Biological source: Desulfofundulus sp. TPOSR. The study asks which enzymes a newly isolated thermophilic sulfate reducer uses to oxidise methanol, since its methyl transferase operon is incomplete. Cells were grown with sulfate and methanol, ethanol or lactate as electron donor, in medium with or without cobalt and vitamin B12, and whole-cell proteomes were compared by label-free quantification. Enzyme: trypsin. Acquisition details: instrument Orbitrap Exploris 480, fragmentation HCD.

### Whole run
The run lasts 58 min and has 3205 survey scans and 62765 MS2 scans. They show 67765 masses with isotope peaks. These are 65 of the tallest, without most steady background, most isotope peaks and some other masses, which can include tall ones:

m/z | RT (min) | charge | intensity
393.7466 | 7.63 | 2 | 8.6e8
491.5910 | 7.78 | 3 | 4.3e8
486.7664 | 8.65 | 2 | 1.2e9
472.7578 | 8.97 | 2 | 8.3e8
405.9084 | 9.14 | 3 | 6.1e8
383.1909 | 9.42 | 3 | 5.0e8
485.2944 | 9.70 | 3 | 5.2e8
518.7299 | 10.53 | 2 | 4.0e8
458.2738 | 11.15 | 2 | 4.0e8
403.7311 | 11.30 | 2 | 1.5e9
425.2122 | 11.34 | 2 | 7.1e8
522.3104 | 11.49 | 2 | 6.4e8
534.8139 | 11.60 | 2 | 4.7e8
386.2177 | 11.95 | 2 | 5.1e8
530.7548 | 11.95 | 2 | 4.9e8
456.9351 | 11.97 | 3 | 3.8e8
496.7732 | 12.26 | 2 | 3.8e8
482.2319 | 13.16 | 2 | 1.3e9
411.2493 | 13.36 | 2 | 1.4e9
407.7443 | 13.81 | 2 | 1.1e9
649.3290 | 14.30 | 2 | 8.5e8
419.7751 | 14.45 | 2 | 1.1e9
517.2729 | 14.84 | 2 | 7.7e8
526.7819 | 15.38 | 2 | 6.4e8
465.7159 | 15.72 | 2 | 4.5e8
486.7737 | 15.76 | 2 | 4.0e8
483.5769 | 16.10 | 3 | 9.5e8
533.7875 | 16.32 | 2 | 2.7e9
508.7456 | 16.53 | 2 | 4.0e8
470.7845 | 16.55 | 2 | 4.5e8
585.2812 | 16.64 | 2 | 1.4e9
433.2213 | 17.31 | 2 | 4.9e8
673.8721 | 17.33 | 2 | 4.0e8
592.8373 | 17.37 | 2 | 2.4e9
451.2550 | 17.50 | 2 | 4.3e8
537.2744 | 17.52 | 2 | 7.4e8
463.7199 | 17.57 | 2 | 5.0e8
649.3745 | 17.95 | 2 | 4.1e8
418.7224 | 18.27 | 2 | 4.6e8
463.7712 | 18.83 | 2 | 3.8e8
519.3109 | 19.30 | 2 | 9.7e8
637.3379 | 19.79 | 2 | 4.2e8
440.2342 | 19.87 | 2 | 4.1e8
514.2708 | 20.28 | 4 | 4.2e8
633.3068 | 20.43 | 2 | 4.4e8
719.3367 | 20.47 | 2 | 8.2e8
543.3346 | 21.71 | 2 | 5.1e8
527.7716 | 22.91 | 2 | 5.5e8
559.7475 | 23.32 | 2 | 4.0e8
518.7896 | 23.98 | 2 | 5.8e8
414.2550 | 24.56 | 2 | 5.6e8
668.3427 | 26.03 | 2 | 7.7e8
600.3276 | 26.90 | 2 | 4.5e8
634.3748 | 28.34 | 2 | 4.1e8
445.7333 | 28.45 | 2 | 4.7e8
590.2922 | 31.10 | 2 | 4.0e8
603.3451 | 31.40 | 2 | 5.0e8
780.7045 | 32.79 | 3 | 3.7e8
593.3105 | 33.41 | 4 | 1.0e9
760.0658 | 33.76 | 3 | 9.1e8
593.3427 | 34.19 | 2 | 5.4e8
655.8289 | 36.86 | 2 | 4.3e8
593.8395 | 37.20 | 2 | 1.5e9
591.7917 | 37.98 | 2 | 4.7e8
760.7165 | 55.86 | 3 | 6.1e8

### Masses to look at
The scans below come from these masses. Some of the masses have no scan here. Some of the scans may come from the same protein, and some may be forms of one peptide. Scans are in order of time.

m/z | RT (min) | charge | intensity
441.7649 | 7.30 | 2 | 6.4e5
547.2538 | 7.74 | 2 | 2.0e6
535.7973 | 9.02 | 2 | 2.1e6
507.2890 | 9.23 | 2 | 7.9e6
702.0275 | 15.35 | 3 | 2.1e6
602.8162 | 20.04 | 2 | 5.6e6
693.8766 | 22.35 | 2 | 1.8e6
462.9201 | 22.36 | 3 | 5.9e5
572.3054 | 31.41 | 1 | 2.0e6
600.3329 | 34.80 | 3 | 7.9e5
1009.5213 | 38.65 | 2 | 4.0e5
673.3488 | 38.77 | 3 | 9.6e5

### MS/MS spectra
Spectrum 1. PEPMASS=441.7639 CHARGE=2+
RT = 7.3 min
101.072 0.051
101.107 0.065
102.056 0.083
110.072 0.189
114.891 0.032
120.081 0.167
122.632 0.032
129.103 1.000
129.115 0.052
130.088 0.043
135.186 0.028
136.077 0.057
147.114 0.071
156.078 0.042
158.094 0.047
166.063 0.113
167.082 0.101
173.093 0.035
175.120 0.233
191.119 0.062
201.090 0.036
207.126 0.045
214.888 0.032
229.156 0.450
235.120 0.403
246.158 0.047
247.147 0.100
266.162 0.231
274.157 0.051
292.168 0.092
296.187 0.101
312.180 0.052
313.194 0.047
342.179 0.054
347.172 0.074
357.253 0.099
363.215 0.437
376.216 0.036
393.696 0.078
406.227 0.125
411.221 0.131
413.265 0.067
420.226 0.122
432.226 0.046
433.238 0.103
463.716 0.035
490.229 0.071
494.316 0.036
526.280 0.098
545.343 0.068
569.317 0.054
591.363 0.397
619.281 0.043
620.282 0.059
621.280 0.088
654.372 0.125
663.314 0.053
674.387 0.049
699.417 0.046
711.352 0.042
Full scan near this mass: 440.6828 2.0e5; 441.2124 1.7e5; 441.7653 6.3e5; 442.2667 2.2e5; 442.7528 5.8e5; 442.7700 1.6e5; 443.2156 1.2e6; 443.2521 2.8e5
Call: KYPHKPI 98%
Assignments: a1 at 101.107 | imm. H at 110.072 | imm. Y at 136.077 | y2 at 229.156 | b2-H2O at 274.157 | b2 at 292.168 | y5 2+ at 296.187 | y3 at 357.253 | int(PHK) at 363.215 | b6 2+ at 376.216 | y4 at 494.316 | b4 at 526.280 | y5 at 591.363 | b5 at 654.372

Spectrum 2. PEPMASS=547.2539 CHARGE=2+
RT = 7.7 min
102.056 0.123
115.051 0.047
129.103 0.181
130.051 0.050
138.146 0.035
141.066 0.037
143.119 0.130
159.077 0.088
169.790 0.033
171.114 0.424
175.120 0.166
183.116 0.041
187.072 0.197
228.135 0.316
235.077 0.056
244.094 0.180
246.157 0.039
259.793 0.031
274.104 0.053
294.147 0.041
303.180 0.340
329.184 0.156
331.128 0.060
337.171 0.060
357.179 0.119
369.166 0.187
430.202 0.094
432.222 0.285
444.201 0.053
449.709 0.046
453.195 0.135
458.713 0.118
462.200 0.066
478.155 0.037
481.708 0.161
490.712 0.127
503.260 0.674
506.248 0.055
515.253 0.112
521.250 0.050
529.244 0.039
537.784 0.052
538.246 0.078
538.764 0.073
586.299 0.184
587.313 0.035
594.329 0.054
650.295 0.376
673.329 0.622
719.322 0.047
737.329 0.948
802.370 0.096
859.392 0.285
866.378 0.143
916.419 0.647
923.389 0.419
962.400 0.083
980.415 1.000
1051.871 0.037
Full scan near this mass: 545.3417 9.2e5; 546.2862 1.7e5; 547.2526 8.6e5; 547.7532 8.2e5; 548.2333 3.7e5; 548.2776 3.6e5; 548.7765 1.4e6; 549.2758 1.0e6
Call: LGGESM[+15.9949]AEGAR 99%
Assignments: imm. E at 102.056 | int(GG) at 115.051 | a2 at 143.119 | int(GE-CO) at 159.077 | b2 at 171.114 | y1 at 175.120 | int(GE) at 187.072 | b3 at 228.135 | int(SM[+15.9949]) at 235.077 | int(GGE) at 244.094 | y2 at 246.157 | int(GES) at 274.104 | y3 at 303.180 | a4 at 329.184 | int(GGES) at 331.128 | y7-CH4SO 2+ at 337.171 | b4 at 357.179 | y7 2+ at 369.166 | y9-CH4SO 2+ at 430.202 | y4 at 432.222 | y9-H2O 2+ at 453.195 | y10-CH4SO 2+ at 458.713 | y9 2+ at 462.200 | y10-H2O 2+ at 481.708 | y10 2+ at 490.712 | y5 at 503.260 | parent-CH4SO 2+ at 515.253 | parent-H2O 2+ at 538.246 | y6-CH4SO at 586.299 | y6 at 650.295 | y7-CH4SO at 673.329 | y7-H2O at 719.322 | y7 at 737.329 | y8-CH4SO at 802.370 | y9-CH4SO at 859.392 | y8 at 866.378 | y10-CH4SO at 916.419 | y9 at 923.389 | y10-H2O at 962.400 | y10 at 980.415

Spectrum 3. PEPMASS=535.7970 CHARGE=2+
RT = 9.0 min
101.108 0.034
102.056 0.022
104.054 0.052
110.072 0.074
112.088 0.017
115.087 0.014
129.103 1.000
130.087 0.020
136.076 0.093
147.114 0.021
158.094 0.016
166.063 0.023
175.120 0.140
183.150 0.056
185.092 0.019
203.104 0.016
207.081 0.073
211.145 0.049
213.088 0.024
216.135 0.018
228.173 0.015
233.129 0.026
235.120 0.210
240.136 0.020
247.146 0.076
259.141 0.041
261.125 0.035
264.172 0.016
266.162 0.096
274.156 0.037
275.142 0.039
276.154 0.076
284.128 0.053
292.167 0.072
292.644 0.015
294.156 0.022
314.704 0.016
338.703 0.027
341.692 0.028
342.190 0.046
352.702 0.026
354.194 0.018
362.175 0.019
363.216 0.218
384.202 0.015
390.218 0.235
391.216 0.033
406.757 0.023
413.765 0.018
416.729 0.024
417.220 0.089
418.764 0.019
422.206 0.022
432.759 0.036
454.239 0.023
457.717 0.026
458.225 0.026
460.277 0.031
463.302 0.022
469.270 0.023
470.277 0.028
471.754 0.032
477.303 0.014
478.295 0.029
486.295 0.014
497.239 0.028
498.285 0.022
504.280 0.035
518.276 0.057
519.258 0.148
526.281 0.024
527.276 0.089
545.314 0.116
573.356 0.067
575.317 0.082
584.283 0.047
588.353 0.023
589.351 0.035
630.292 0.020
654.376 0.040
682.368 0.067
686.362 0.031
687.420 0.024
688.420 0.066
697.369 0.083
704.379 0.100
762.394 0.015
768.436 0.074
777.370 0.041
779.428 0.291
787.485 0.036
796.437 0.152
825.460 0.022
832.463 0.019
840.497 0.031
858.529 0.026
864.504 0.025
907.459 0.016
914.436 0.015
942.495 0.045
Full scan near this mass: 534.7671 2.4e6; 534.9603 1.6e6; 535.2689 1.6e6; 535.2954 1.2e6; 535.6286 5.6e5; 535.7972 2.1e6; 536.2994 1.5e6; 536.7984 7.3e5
Compared with scan 1, this peptide measures about 188.07 Da heavier. The peaks in common include scan 1's b2, b4 and b5. Shifted by that mass, divided by the ion's charge: scan 1's y2 to 417.220 (y4 here), y3 to 545.314 (y5 here), y4 to 682.368 (y6 here), y5 to 779.428 (y7 here), y5 2+ to 390.218 (y7 2+ here).
Call: KYPHKPIMG 99%
Assignments: a1 at 101.108 | imm. M at 104.054 | imm. H at 110.072 | imm. Y at 136.076 | y2 at 207.081 | a2 at 264.172 | b2-H2O at 274.156 | b2-NH3 at 275.142 | b2 at 292.167 | y6 2+ at 341.692 | int(PHK) at 363.216 | y7 2+ at 390.218 | y4 at 417.220 | b7 2+ at 432.759 | y8 2+ at 471.754 | b8 2+ at 498.285 | b4 at 526.281 | parent-NH3 2+ at 527.276 | y5 at 545.314 | int(PHKPI) at 573.356 | b5 at 654.376 | y6 at 682.368 | y7-NH3 at 762.394 | y7 at 779.428 | b7 at 864.504 | y8 at 942.495

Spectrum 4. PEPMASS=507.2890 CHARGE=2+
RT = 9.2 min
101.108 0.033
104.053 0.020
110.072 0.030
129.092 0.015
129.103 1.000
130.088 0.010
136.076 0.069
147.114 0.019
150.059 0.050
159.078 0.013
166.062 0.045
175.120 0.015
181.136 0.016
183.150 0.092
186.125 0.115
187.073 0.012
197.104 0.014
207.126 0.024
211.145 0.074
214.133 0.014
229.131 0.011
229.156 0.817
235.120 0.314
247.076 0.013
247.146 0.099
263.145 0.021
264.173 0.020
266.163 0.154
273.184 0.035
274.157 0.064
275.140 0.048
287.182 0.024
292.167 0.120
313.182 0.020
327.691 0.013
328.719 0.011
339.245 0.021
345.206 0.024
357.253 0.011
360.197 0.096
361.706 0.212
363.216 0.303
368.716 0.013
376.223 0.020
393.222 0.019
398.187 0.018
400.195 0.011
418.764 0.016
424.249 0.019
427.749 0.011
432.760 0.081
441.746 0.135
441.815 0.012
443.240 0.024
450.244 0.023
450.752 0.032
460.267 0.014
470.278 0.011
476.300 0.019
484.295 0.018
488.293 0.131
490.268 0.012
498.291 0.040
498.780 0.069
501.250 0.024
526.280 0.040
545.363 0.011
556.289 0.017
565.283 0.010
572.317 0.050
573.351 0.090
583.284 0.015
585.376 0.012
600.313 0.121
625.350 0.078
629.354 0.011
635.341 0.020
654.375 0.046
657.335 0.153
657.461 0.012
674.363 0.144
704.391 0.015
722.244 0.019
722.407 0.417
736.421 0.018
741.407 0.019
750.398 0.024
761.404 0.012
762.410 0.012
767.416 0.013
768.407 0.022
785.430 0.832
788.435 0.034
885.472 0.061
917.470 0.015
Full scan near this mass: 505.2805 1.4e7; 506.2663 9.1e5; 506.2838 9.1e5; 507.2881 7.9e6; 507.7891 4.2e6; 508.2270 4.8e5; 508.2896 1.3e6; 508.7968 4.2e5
Relative to scan 3, this peptide measures about 57.02 Da lighter. The peaks in common include scan 3's b2, b4, b5 and b7 2+. Shifted by that mass, divided by the ion's charge: scan 3's y4 to 360.197 (y3 here), y5 to 488.293 (y4 here), y6 to 625.350 (y5 here), y6 2+ to 313.182 (y5 2+ here), y7 to 722.407 (y6 here).
Call: KYPHKPIM 99%
Assignments: a1 at 101.108 | imm. M at 104.053 | imm. H at 110.072 | imm. Y at 136.076 | y1 at 150.059 | y2 at 263.145 | a2 at 264.173 | b2-H2O at 274.157 | b2-NH3 at 275.140 | b2 at 292.167 | y5 2+ at 313.182 | b5 2+ at 327.691 | y3 at 360.197 | y6 2+ at 361.706 | int(PHK) at 363.216 | b6 2+ at 376.223 | int(YPH) at 398.187 | b7-NH3 2+ at 424.249 | b7 2+ at 432.760 | y7 2+ at 443.240 | int(PHKP) at 460.267 | int(HKPI) at 476.300 | y4 at 488.293 | b4 at 526.280 | int(PHKPI) at 573.351 | y5 at 625.350 | b5 at 654.375 | y6 at 722.407 | y7 at 885.472

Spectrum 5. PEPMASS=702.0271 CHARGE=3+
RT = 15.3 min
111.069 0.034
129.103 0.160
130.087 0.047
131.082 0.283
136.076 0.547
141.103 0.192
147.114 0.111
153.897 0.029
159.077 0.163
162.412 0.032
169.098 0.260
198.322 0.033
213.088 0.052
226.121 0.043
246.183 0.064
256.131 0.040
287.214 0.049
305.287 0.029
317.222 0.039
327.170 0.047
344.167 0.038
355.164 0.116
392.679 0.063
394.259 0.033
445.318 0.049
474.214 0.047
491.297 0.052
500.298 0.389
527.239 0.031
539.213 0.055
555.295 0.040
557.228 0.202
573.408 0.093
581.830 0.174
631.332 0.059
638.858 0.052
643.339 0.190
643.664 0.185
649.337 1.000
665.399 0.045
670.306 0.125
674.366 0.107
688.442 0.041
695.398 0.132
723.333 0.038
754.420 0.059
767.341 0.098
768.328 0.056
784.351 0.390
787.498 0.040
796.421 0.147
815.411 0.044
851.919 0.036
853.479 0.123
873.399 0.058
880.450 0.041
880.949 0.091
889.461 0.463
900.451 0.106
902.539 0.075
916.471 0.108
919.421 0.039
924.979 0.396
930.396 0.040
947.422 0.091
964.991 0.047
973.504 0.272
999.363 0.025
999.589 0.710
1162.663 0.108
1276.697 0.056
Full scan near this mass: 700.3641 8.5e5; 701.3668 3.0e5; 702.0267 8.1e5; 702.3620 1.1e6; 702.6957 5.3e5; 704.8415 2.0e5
Call: SAPAGESDLNYPDVDKKAVK 99%
Assignments: y1-H2O at 129.103 | y1-NH3 at 130.087 | a2 at 131.082 | imm. Y at 136.076 | int(AP-CO) at 141.103 | y1 at 147.114 | b2 at 159.077 | int(AP) at 169.098 | int(PD) at 213.088 | int(PAG) at 226.121 | y2 at 246.183 | b3 at 256.131 | y5 2+ at 287.214 | y3 at 317.222 | b4 at 327.170 | int(PAGE) at 355.164 | y7 2+ at 394.259 | y4 at 445.318 | y9-H2O 2+ at 491.297 | y9 2+ at 500.298 | int(PAGESD) at 557.228 | y5 at 573.408 | y10 2+ at 581.830 | y11 2+ at 638.858 | y18 3+ at 649.337 | y6 at 688.442 | y12 2+ at 695.398 | y7 at 787.498 | y14 2+ at 796.421 | y16-H2O 2+ at 880.450 | y16-NH3 2+ at 880.949 | y16 2+ at 889.461 | y8 at 902.539 | y17-NH3 2+ at 916.471 | y17 2+ at 924.979 | y18-NH3 2+ at 964.991 | y18 2+ at 973.504 | y9 at 999.589 | y10 at 1162.663 | y11 at 1276.697

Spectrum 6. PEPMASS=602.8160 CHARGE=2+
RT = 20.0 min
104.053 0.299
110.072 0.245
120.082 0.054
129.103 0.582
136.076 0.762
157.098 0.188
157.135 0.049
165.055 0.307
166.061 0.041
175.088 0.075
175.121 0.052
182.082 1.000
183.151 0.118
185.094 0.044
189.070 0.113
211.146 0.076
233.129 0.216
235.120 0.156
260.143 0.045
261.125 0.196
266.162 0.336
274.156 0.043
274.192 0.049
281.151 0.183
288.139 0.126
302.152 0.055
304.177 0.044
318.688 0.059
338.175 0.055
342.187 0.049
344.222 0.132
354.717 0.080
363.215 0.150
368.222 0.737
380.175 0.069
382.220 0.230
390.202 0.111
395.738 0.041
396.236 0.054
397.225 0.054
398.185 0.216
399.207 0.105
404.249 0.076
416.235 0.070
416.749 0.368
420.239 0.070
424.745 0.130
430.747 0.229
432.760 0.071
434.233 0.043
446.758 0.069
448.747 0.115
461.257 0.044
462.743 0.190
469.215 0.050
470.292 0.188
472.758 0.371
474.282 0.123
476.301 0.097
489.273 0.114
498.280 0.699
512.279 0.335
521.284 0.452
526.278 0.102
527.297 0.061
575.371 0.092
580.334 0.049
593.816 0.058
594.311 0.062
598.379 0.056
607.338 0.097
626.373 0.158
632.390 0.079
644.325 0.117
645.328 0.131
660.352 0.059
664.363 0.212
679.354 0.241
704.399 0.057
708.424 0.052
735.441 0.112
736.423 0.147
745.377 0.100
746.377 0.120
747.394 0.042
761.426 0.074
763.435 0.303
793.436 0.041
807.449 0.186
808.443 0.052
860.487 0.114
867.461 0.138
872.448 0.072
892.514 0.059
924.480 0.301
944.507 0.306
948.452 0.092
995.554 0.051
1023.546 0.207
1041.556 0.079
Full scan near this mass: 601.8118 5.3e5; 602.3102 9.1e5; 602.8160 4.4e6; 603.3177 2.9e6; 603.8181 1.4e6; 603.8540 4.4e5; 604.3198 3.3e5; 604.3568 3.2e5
Call: YPHKPIMGVY 99%
Assignments: imm. M at 104.053 | imm. H at 110.072 | int(GV-CO) at 129.103 | imm. Y at 136.076 | int(GV) at 157.098 | y1 at 182.082 | int(PI-CO) at 183.151 | int(MG) at 189.070 | int(PI) at 211.146 | a2 at 233.129 | int(PH) at 235.120 | b2 at 261.125 | int(HK) at 266.162 | y2 at 281.151 | int(MGV) at 288.139 | y3 at 338.175 | int(PIM) at 342.187 | int(PHK) at 363.215 | b3-H2O at 380.175 | b3 at 398.185 | int(PIMG) at 399.207 | b7 2+ at 434.233 | b8 2+ at 462.743 | y4 at 469.215 | y8 2+ at 472.758 | int(HKPI) at 476.301 | int(PIMGV) at 498.280 | b9 2+ at 512.279 | y9 2+ at 521.284 | b4 at 526.278 | parent-H2O 2+ at 593.816 | y6 at 679.354 | int(PHKPIM) at 704.399 | a6 at 708.424 | b6 at 736.423 | y7 at 807.449 | b7 at 867.461 | b8 at 924.480 | y8 at 944.507 | a9 at 995.554 | b9 at 1023.546 | y9 at 1041.556

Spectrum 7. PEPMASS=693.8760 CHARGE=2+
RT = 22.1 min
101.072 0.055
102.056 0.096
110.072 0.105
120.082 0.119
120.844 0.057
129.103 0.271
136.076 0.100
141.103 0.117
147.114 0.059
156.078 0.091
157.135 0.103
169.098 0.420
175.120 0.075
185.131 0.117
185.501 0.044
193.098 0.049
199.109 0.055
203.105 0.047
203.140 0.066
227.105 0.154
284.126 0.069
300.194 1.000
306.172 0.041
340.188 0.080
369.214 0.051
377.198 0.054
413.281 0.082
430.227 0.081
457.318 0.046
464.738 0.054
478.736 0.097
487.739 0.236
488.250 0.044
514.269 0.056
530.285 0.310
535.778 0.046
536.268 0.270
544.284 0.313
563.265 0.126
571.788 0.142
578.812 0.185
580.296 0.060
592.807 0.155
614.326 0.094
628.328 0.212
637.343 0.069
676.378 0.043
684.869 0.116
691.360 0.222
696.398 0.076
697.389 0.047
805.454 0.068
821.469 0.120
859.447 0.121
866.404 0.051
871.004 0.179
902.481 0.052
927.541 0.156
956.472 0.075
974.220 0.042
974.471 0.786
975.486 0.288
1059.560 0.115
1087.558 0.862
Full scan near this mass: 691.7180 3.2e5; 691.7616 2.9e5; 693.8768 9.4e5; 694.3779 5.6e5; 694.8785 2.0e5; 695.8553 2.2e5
Call: GYRGEKPADLPAL 99%
Assignments: imm. E at 102.056 | imm. Y at 136.076 | int(PA-CO) at 141.103 | int(PA) at 169.098 | y2-H2O at 185.131 | a2 at 193.098 | y2 at 203.140 | int(PAD) at 284.126 | y3 at 300.194 | b3 at 377.198 | y4 at 413.281 | b8 2+ at 430.227 | b9-H2O 2+ at 478.736 | b9 2+ at 487.739 | b10-NH3 2+ at 535.778 | b10 2+ at 544.284 | b5 at 563.265 | b11 2+ at 592.807 | b12 2+ at 628.328 | parent-H2O 2+ at 684.869 | b6 at 691.360 | y7 at 696.398 | b8 at 859.447 | b9-H2O at 956.472 | b9 at 974.471 | a10 at 1059.560 | b10 at 1087.558

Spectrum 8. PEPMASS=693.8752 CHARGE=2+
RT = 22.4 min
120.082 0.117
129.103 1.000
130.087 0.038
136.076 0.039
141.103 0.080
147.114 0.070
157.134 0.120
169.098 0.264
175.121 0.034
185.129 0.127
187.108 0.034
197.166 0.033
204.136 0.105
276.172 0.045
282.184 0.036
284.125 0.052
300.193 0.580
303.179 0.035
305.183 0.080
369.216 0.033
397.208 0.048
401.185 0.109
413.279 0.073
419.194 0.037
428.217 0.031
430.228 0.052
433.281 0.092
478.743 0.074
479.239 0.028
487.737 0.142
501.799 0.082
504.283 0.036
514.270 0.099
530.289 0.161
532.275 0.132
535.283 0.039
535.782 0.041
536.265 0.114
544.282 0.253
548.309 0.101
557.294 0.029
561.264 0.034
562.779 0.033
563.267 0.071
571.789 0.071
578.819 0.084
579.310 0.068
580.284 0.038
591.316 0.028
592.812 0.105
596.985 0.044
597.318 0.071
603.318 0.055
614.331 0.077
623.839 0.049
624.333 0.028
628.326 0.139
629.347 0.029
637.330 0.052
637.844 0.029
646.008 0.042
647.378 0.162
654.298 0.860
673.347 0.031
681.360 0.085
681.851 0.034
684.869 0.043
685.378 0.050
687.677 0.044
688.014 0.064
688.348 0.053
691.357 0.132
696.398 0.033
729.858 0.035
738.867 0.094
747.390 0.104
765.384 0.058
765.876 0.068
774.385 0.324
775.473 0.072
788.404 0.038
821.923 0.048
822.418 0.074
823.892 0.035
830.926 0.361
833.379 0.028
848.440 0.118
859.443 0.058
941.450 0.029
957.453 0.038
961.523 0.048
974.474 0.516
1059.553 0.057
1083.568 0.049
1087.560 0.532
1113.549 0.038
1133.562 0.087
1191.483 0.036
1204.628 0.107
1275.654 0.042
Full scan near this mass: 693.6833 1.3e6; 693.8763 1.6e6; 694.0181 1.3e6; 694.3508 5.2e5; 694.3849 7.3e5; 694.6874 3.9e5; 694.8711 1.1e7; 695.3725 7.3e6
The same precursor as scan 7 and at about the same time. Recurring here: that scan's b9 2+, b10, b10 2+, b11 2+, b12 2+, y3, y4 and y7.
Call: GYRGEKPADLPAL 99%
Assignments: imm. Y at 136.076 | y2-H2O at 185.129 | y3-H2O at 282.184 | int(PAD) at 284.125 | y3 at 300.193 | int(PADL) at 397.208 | y4 at 413.279 | b8 2+ at 430.228 | b9 2+ at 487.737 | b10-H2O 2+ at 535.283 | b10-H2O 2+ isotope at 535.782 | b10 2+ at 544.282 | b5 at 563.267 | b11 2+ at 592.812 | b12 2+ at 628.326 | b6-H2O at 673.347 | parent-H2O 2+ at 684.869 | b6 at 691.357 | y7 at 696.398 | b7 at 788.404 | b8 at 859.443 | b9-NH3 at 957.453 | b9 at 974.474 | b10 at 1087.560

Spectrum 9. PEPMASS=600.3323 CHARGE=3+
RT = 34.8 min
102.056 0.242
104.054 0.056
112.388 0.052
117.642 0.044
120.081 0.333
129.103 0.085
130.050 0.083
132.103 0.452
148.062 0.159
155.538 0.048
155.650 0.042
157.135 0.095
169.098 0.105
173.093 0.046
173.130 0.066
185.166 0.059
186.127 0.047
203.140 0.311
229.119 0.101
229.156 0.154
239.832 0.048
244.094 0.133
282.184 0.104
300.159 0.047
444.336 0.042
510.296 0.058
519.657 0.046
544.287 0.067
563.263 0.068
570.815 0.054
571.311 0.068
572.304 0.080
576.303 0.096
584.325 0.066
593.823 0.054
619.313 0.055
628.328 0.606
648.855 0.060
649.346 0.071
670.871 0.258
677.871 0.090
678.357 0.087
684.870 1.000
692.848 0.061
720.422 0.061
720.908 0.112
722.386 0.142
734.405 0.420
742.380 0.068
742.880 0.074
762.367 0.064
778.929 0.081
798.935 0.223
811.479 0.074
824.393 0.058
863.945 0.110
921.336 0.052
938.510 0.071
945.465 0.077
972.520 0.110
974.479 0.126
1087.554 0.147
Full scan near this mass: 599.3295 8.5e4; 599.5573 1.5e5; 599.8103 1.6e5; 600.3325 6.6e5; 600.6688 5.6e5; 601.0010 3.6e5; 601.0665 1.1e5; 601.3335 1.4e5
Against scan 7, this peptide measures about 412.24 Da heavier. Shared peaks include that scan's b5, b9, b10, b10 2+, b12 2+ and y2. Moved by the same mass, divided by the ion's charge: that scan's b11 2+ to 798.935 (b15 2+ here).
Call: GYRGEKPADLPALVEAI 99%
Assignments: imm. E at 102.056 | y1 at 132.103 | int(PA) at 169.098 | y2 at 203.140 | int(DL) at 229.119 | int(LPA) at 282.184 | int(ADL) at 300.159 | int(PALVE) at 510.296 | b10 2+ at 544.287 | b5 at 563.263 | b12-H2O 2+ at 619.313 | b12 2+ at 628.328 | b13 2+ at 684.870 | b14 2+ at 734.405 | b15 2+ at 798.935 | b9 at 974.479 | b10 at 1087.554

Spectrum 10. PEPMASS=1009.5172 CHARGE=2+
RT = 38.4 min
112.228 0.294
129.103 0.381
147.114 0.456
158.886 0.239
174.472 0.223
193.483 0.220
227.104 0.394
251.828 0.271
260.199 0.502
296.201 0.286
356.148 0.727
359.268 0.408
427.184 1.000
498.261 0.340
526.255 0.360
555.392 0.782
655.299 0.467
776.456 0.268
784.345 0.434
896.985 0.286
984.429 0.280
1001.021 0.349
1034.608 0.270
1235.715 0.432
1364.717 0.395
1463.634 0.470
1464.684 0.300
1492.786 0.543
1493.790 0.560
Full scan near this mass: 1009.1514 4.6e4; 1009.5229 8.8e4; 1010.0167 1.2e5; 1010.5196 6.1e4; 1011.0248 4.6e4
Call: PEEAVEEAEKMGYPVVLK 99%
Assignments: y1-H2O at 129.103 | y1 at 147.114 | b2 at 227.104 | y2 at 260.199 | int(PVV) at 296.201 | b3 at 356.148 | y3 at 359.268 | b4 at 427.184 | a5 at 498.261 | b5 at 526.255 | y5 at 555.392 | b6 at 655.299 | b7 at 784.345 | b9 at 984.429 | y9 at 1034.608 | b13 at 1463.634 | y13 at 1492.786 | y13 isotope at 1493.790

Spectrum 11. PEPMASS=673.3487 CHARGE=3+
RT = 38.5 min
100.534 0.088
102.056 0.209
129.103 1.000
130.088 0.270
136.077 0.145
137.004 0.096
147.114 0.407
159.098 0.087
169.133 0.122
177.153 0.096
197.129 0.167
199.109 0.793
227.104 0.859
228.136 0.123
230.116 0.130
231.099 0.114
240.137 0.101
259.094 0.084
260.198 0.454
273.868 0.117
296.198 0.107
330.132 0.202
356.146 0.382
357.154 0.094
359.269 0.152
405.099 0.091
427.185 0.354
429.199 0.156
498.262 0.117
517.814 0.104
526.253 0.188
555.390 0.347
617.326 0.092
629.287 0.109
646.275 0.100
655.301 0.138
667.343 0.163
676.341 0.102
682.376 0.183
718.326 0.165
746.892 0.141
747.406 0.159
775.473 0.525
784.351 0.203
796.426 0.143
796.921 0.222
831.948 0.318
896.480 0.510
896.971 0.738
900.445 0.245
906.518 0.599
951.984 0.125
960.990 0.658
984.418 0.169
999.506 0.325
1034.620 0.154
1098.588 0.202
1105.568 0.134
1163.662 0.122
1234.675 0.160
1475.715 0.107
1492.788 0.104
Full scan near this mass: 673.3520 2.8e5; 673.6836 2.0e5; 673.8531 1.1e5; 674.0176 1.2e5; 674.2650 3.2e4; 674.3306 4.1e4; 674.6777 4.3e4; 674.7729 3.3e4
Same neutral mass as scan 10, at another charge and at about the same time. Recurring here: scan 10's b7, b9, y1, y2, y3, y5, y9 and y13.
Call: PEEAVEEAEKMGYPVVLK 99%
Assignments: imm. E at 102.056 | y1-H2O at 129.103 | y1-NH3 at 130.088 | imm. Y at 136.077 | y1 at 147.114 | int(PV-CO) at 169.133 | int(PV) at 197.129 | a2 at 199.109 | b2 at 227.104 | int(EE-CO) at 231.099 | int(EE) at 259.094 | y2 at 260.198 | int(PVV) at 296.198 | int(EEA) at 330.132 | b3 at 356.146 | y3 at 359.269 | b4 at 427.185 | int(EEAV) at 429.199 | a5 at 498.262 | y9 2+ at 517.814 | b5 at 526.253 | y5 at 555.390 | b6 at 655.301 | parent-H2O 3+ at 667.343 | y12 2+ at 682.376 | y13 2+ at 746.892 | y7 at 775.473 | b7 at 784.351 | y14 2+ at 796.426 | y14 2+ isotope at 796.921 | y15 2+ at 831.948 | y16 2+ at 896.480 | y8 at 906.518 | y17-H2O 2+ at 951.984 | y17 2+ at 960.990 | b9 at 984.418 | y9 at 1034.620 | y10 at 1163.662 | y11 at 1234.675 | y13 at 1492.788

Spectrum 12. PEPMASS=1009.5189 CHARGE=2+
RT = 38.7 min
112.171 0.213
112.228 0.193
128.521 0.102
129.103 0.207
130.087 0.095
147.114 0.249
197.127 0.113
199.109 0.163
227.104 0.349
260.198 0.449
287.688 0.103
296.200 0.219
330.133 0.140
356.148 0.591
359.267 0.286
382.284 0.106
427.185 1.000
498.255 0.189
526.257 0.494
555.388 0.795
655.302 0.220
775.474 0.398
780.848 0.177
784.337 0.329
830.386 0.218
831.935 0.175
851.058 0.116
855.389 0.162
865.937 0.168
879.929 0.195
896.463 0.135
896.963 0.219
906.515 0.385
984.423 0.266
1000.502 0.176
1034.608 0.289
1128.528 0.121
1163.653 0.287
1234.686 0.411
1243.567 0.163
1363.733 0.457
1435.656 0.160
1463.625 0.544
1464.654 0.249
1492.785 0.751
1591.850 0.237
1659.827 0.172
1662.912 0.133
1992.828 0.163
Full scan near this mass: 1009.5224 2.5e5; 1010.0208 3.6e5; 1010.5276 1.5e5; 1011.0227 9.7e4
Same neutral mass as scan 11, in a different charge state and at about the same time. Recurring here: that scan's y7, y8, y9, y10, y11, y13, y15 2+ and y16 2+.
Call: PEEAVEEAEKMGYPVVLK 99%
Assignments: y1-H2O at 129.103 | y1-NH3 at 130.087 | y1 at 147.114 | int(PV) at 197.127 | a2 at 199.109 | b2 at 227.104 | y2 at 260.198 | int(PVV) at 296.200 | int(EEA) at 330.133 | b3 at 356.148 | y3 at 359.267 | b4 at 427.185 | a5 at 498.255 | b5 at 526.257 | y5 at 555.388 | b6 at 655.302 | y7 at 775.474 | b14 2+ at 780.848 | b7 at 784.337 | b15 2+ at 830.386 | y15 2+ at 831.935 | b8 at 855.389 | b16 2+ at 879.929 | y16 2+ at 896.463 | y16 2+ isotope at 896.963 | y8 at 906.515 | b9 at 984.423 | parent-H2O 2+ at 1000.502 | y9 at 1034.608 | y10 at 1163.653 | y11 at 1234.686 | b11 at 1243.567 | y12 at 1363.733 | a13 at 1435.656 | b13 at 1463.625 | y13 at 1492.785 | y14 at 1591.850

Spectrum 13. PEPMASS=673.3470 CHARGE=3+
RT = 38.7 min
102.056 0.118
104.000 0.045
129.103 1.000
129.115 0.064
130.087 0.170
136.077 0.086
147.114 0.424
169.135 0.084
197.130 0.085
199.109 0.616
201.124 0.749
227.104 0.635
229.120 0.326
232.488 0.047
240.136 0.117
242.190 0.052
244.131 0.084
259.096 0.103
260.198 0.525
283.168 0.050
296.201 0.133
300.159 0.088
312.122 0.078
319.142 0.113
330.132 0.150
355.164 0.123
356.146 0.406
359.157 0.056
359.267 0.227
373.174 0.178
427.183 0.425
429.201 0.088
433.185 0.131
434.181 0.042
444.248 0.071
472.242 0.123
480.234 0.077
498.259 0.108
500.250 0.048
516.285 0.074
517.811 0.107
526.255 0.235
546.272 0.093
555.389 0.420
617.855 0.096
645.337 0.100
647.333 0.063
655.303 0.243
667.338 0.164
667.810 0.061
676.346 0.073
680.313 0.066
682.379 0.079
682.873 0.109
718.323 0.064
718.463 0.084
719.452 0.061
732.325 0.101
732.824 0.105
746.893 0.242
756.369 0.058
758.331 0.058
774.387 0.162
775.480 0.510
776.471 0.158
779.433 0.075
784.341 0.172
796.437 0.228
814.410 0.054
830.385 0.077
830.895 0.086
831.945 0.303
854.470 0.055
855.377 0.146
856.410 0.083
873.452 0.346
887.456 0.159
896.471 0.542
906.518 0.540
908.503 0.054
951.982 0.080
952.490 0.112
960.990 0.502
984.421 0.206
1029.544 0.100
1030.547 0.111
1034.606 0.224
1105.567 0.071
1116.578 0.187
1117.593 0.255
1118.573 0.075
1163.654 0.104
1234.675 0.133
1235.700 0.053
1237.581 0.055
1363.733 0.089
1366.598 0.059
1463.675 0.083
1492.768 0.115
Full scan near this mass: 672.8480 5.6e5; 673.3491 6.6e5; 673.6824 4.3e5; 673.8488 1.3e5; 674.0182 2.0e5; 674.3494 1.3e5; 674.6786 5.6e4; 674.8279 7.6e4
The same neutral mass as scan 10, in a different charge state and at about the same time. Shared peaks include scan 10's b7, b9, y1, y2, y3, y5, y9 and y13.
Call: PEEAVEEAEKMGYPVVLK 99%
Assignments: imm. E at 102.056 | y1-H2O at 129.103 | y1-NH3 at 130.087 | imm. Y at 136.077 | y1 at 147.114 | int(PV-CO) at 169.135 | int(PV) at 197.130 | a2 at 199.109 | int(VE-CO) at 201.124 | b2 at 227.104 | int(VE) at 229.120 | int(EE) at 259.096 | y2 at 260.198 | int(PVV) at 296.201 | int(EAV) at 300.159 | int(EEA-H2O) at 312.122 | int(EEA) at 330.132 | b3 at 356.146 | y3 at 359.267 | b4 at 427.183 | int(EEAV) at 429.201 | int(KMGY) at 480.234 | a5 at 498.259 | y9 2+ at 517.811 | b5 at 526.255 | y5 at 555.389 | y11 2+ at 617.855 | b6 at 655.303 | parent-H2O 3+ at 667.338 | y12 2+ at 682.379 | y6 at 718.463 | b13 2+ at 732.325 | b13 2+ isotope at 732.824 | y13 2+ at 746.893 | y7 at 775.480 | b7 at 784.341 | y14 2+ at 796.437 | b15 2+ at 830.385 | y15 2+ at 831.945 | b8 at 855.377 | y16-H2O 2+ at 887.456 | y16 2+ at 896.471 | y8 at 906.518 | y17-H2O 2+ at 951.982 | y17-H2O 2+ isotope at 952.490 | y17 2+ at 960.990 | b9 at 984.421 | y9 at 1034.606 | y10 at 1163.654 | y12 at 1363.733 | y13 at 1492.768

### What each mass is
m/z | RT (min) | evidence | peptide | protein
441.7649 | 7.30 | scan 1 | KYPHKPI | Acetyltransferase (A0A1M6ELP2)
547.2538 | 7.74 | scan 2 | LGGESM[+15.9949]AEGAR | Acetyltransferase (A0A1M6ELP2)
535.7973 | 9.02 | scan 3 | KYPHKPIMG | Acetyltransferase (A0A1M6ELP2)
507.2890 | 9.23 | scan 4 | KYPHKPIM | Acetyltransferase (A0A1M6ELP2)
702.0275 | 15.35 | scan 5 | SAPAGESDLNYPDVDKKAVK | Acetyltransferase (A0A1M6ELP2)
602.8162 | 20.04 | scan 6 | YPHKPIMGVY | Acetyltransferase (A0A1M6ELP2)
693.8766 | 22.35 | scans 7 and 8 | GYRGEKPADLPAL | Acetyltransferase (A0A1M6ELP2)
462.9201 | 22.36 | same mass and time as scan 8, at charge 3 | GYRGEKPADLPAL | Acetyltransferase (A0A1M6ELP2)
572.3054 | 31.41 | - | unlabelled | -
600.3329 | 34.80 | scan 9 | GYRGEKPADLPALVEAI | Acetyltransferase (A0A1M6ELP2)
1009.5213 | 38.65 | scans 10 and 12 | PEEAVEEAEKMGYPVVLK | Acetyltransferase (A0A1M6ELP2)
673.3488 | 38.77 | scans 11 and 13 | PEEAVEEAEKMGYPVVLK | Acetyltransferase (A0A1M6ELP2)

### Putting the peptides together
- Scans 1, 2, 3, 4, 5, 6, 7, 8, 9, 10, 11, 12 and 13: 9 peptides of Acetyltransferase (SAMN02745219_01243, A0A1M6ELP2, Desulfofundulus thermosubterraneus). These scans cover residues 373-394, 425-444, 483-500 and 617-633 of its 671 residues.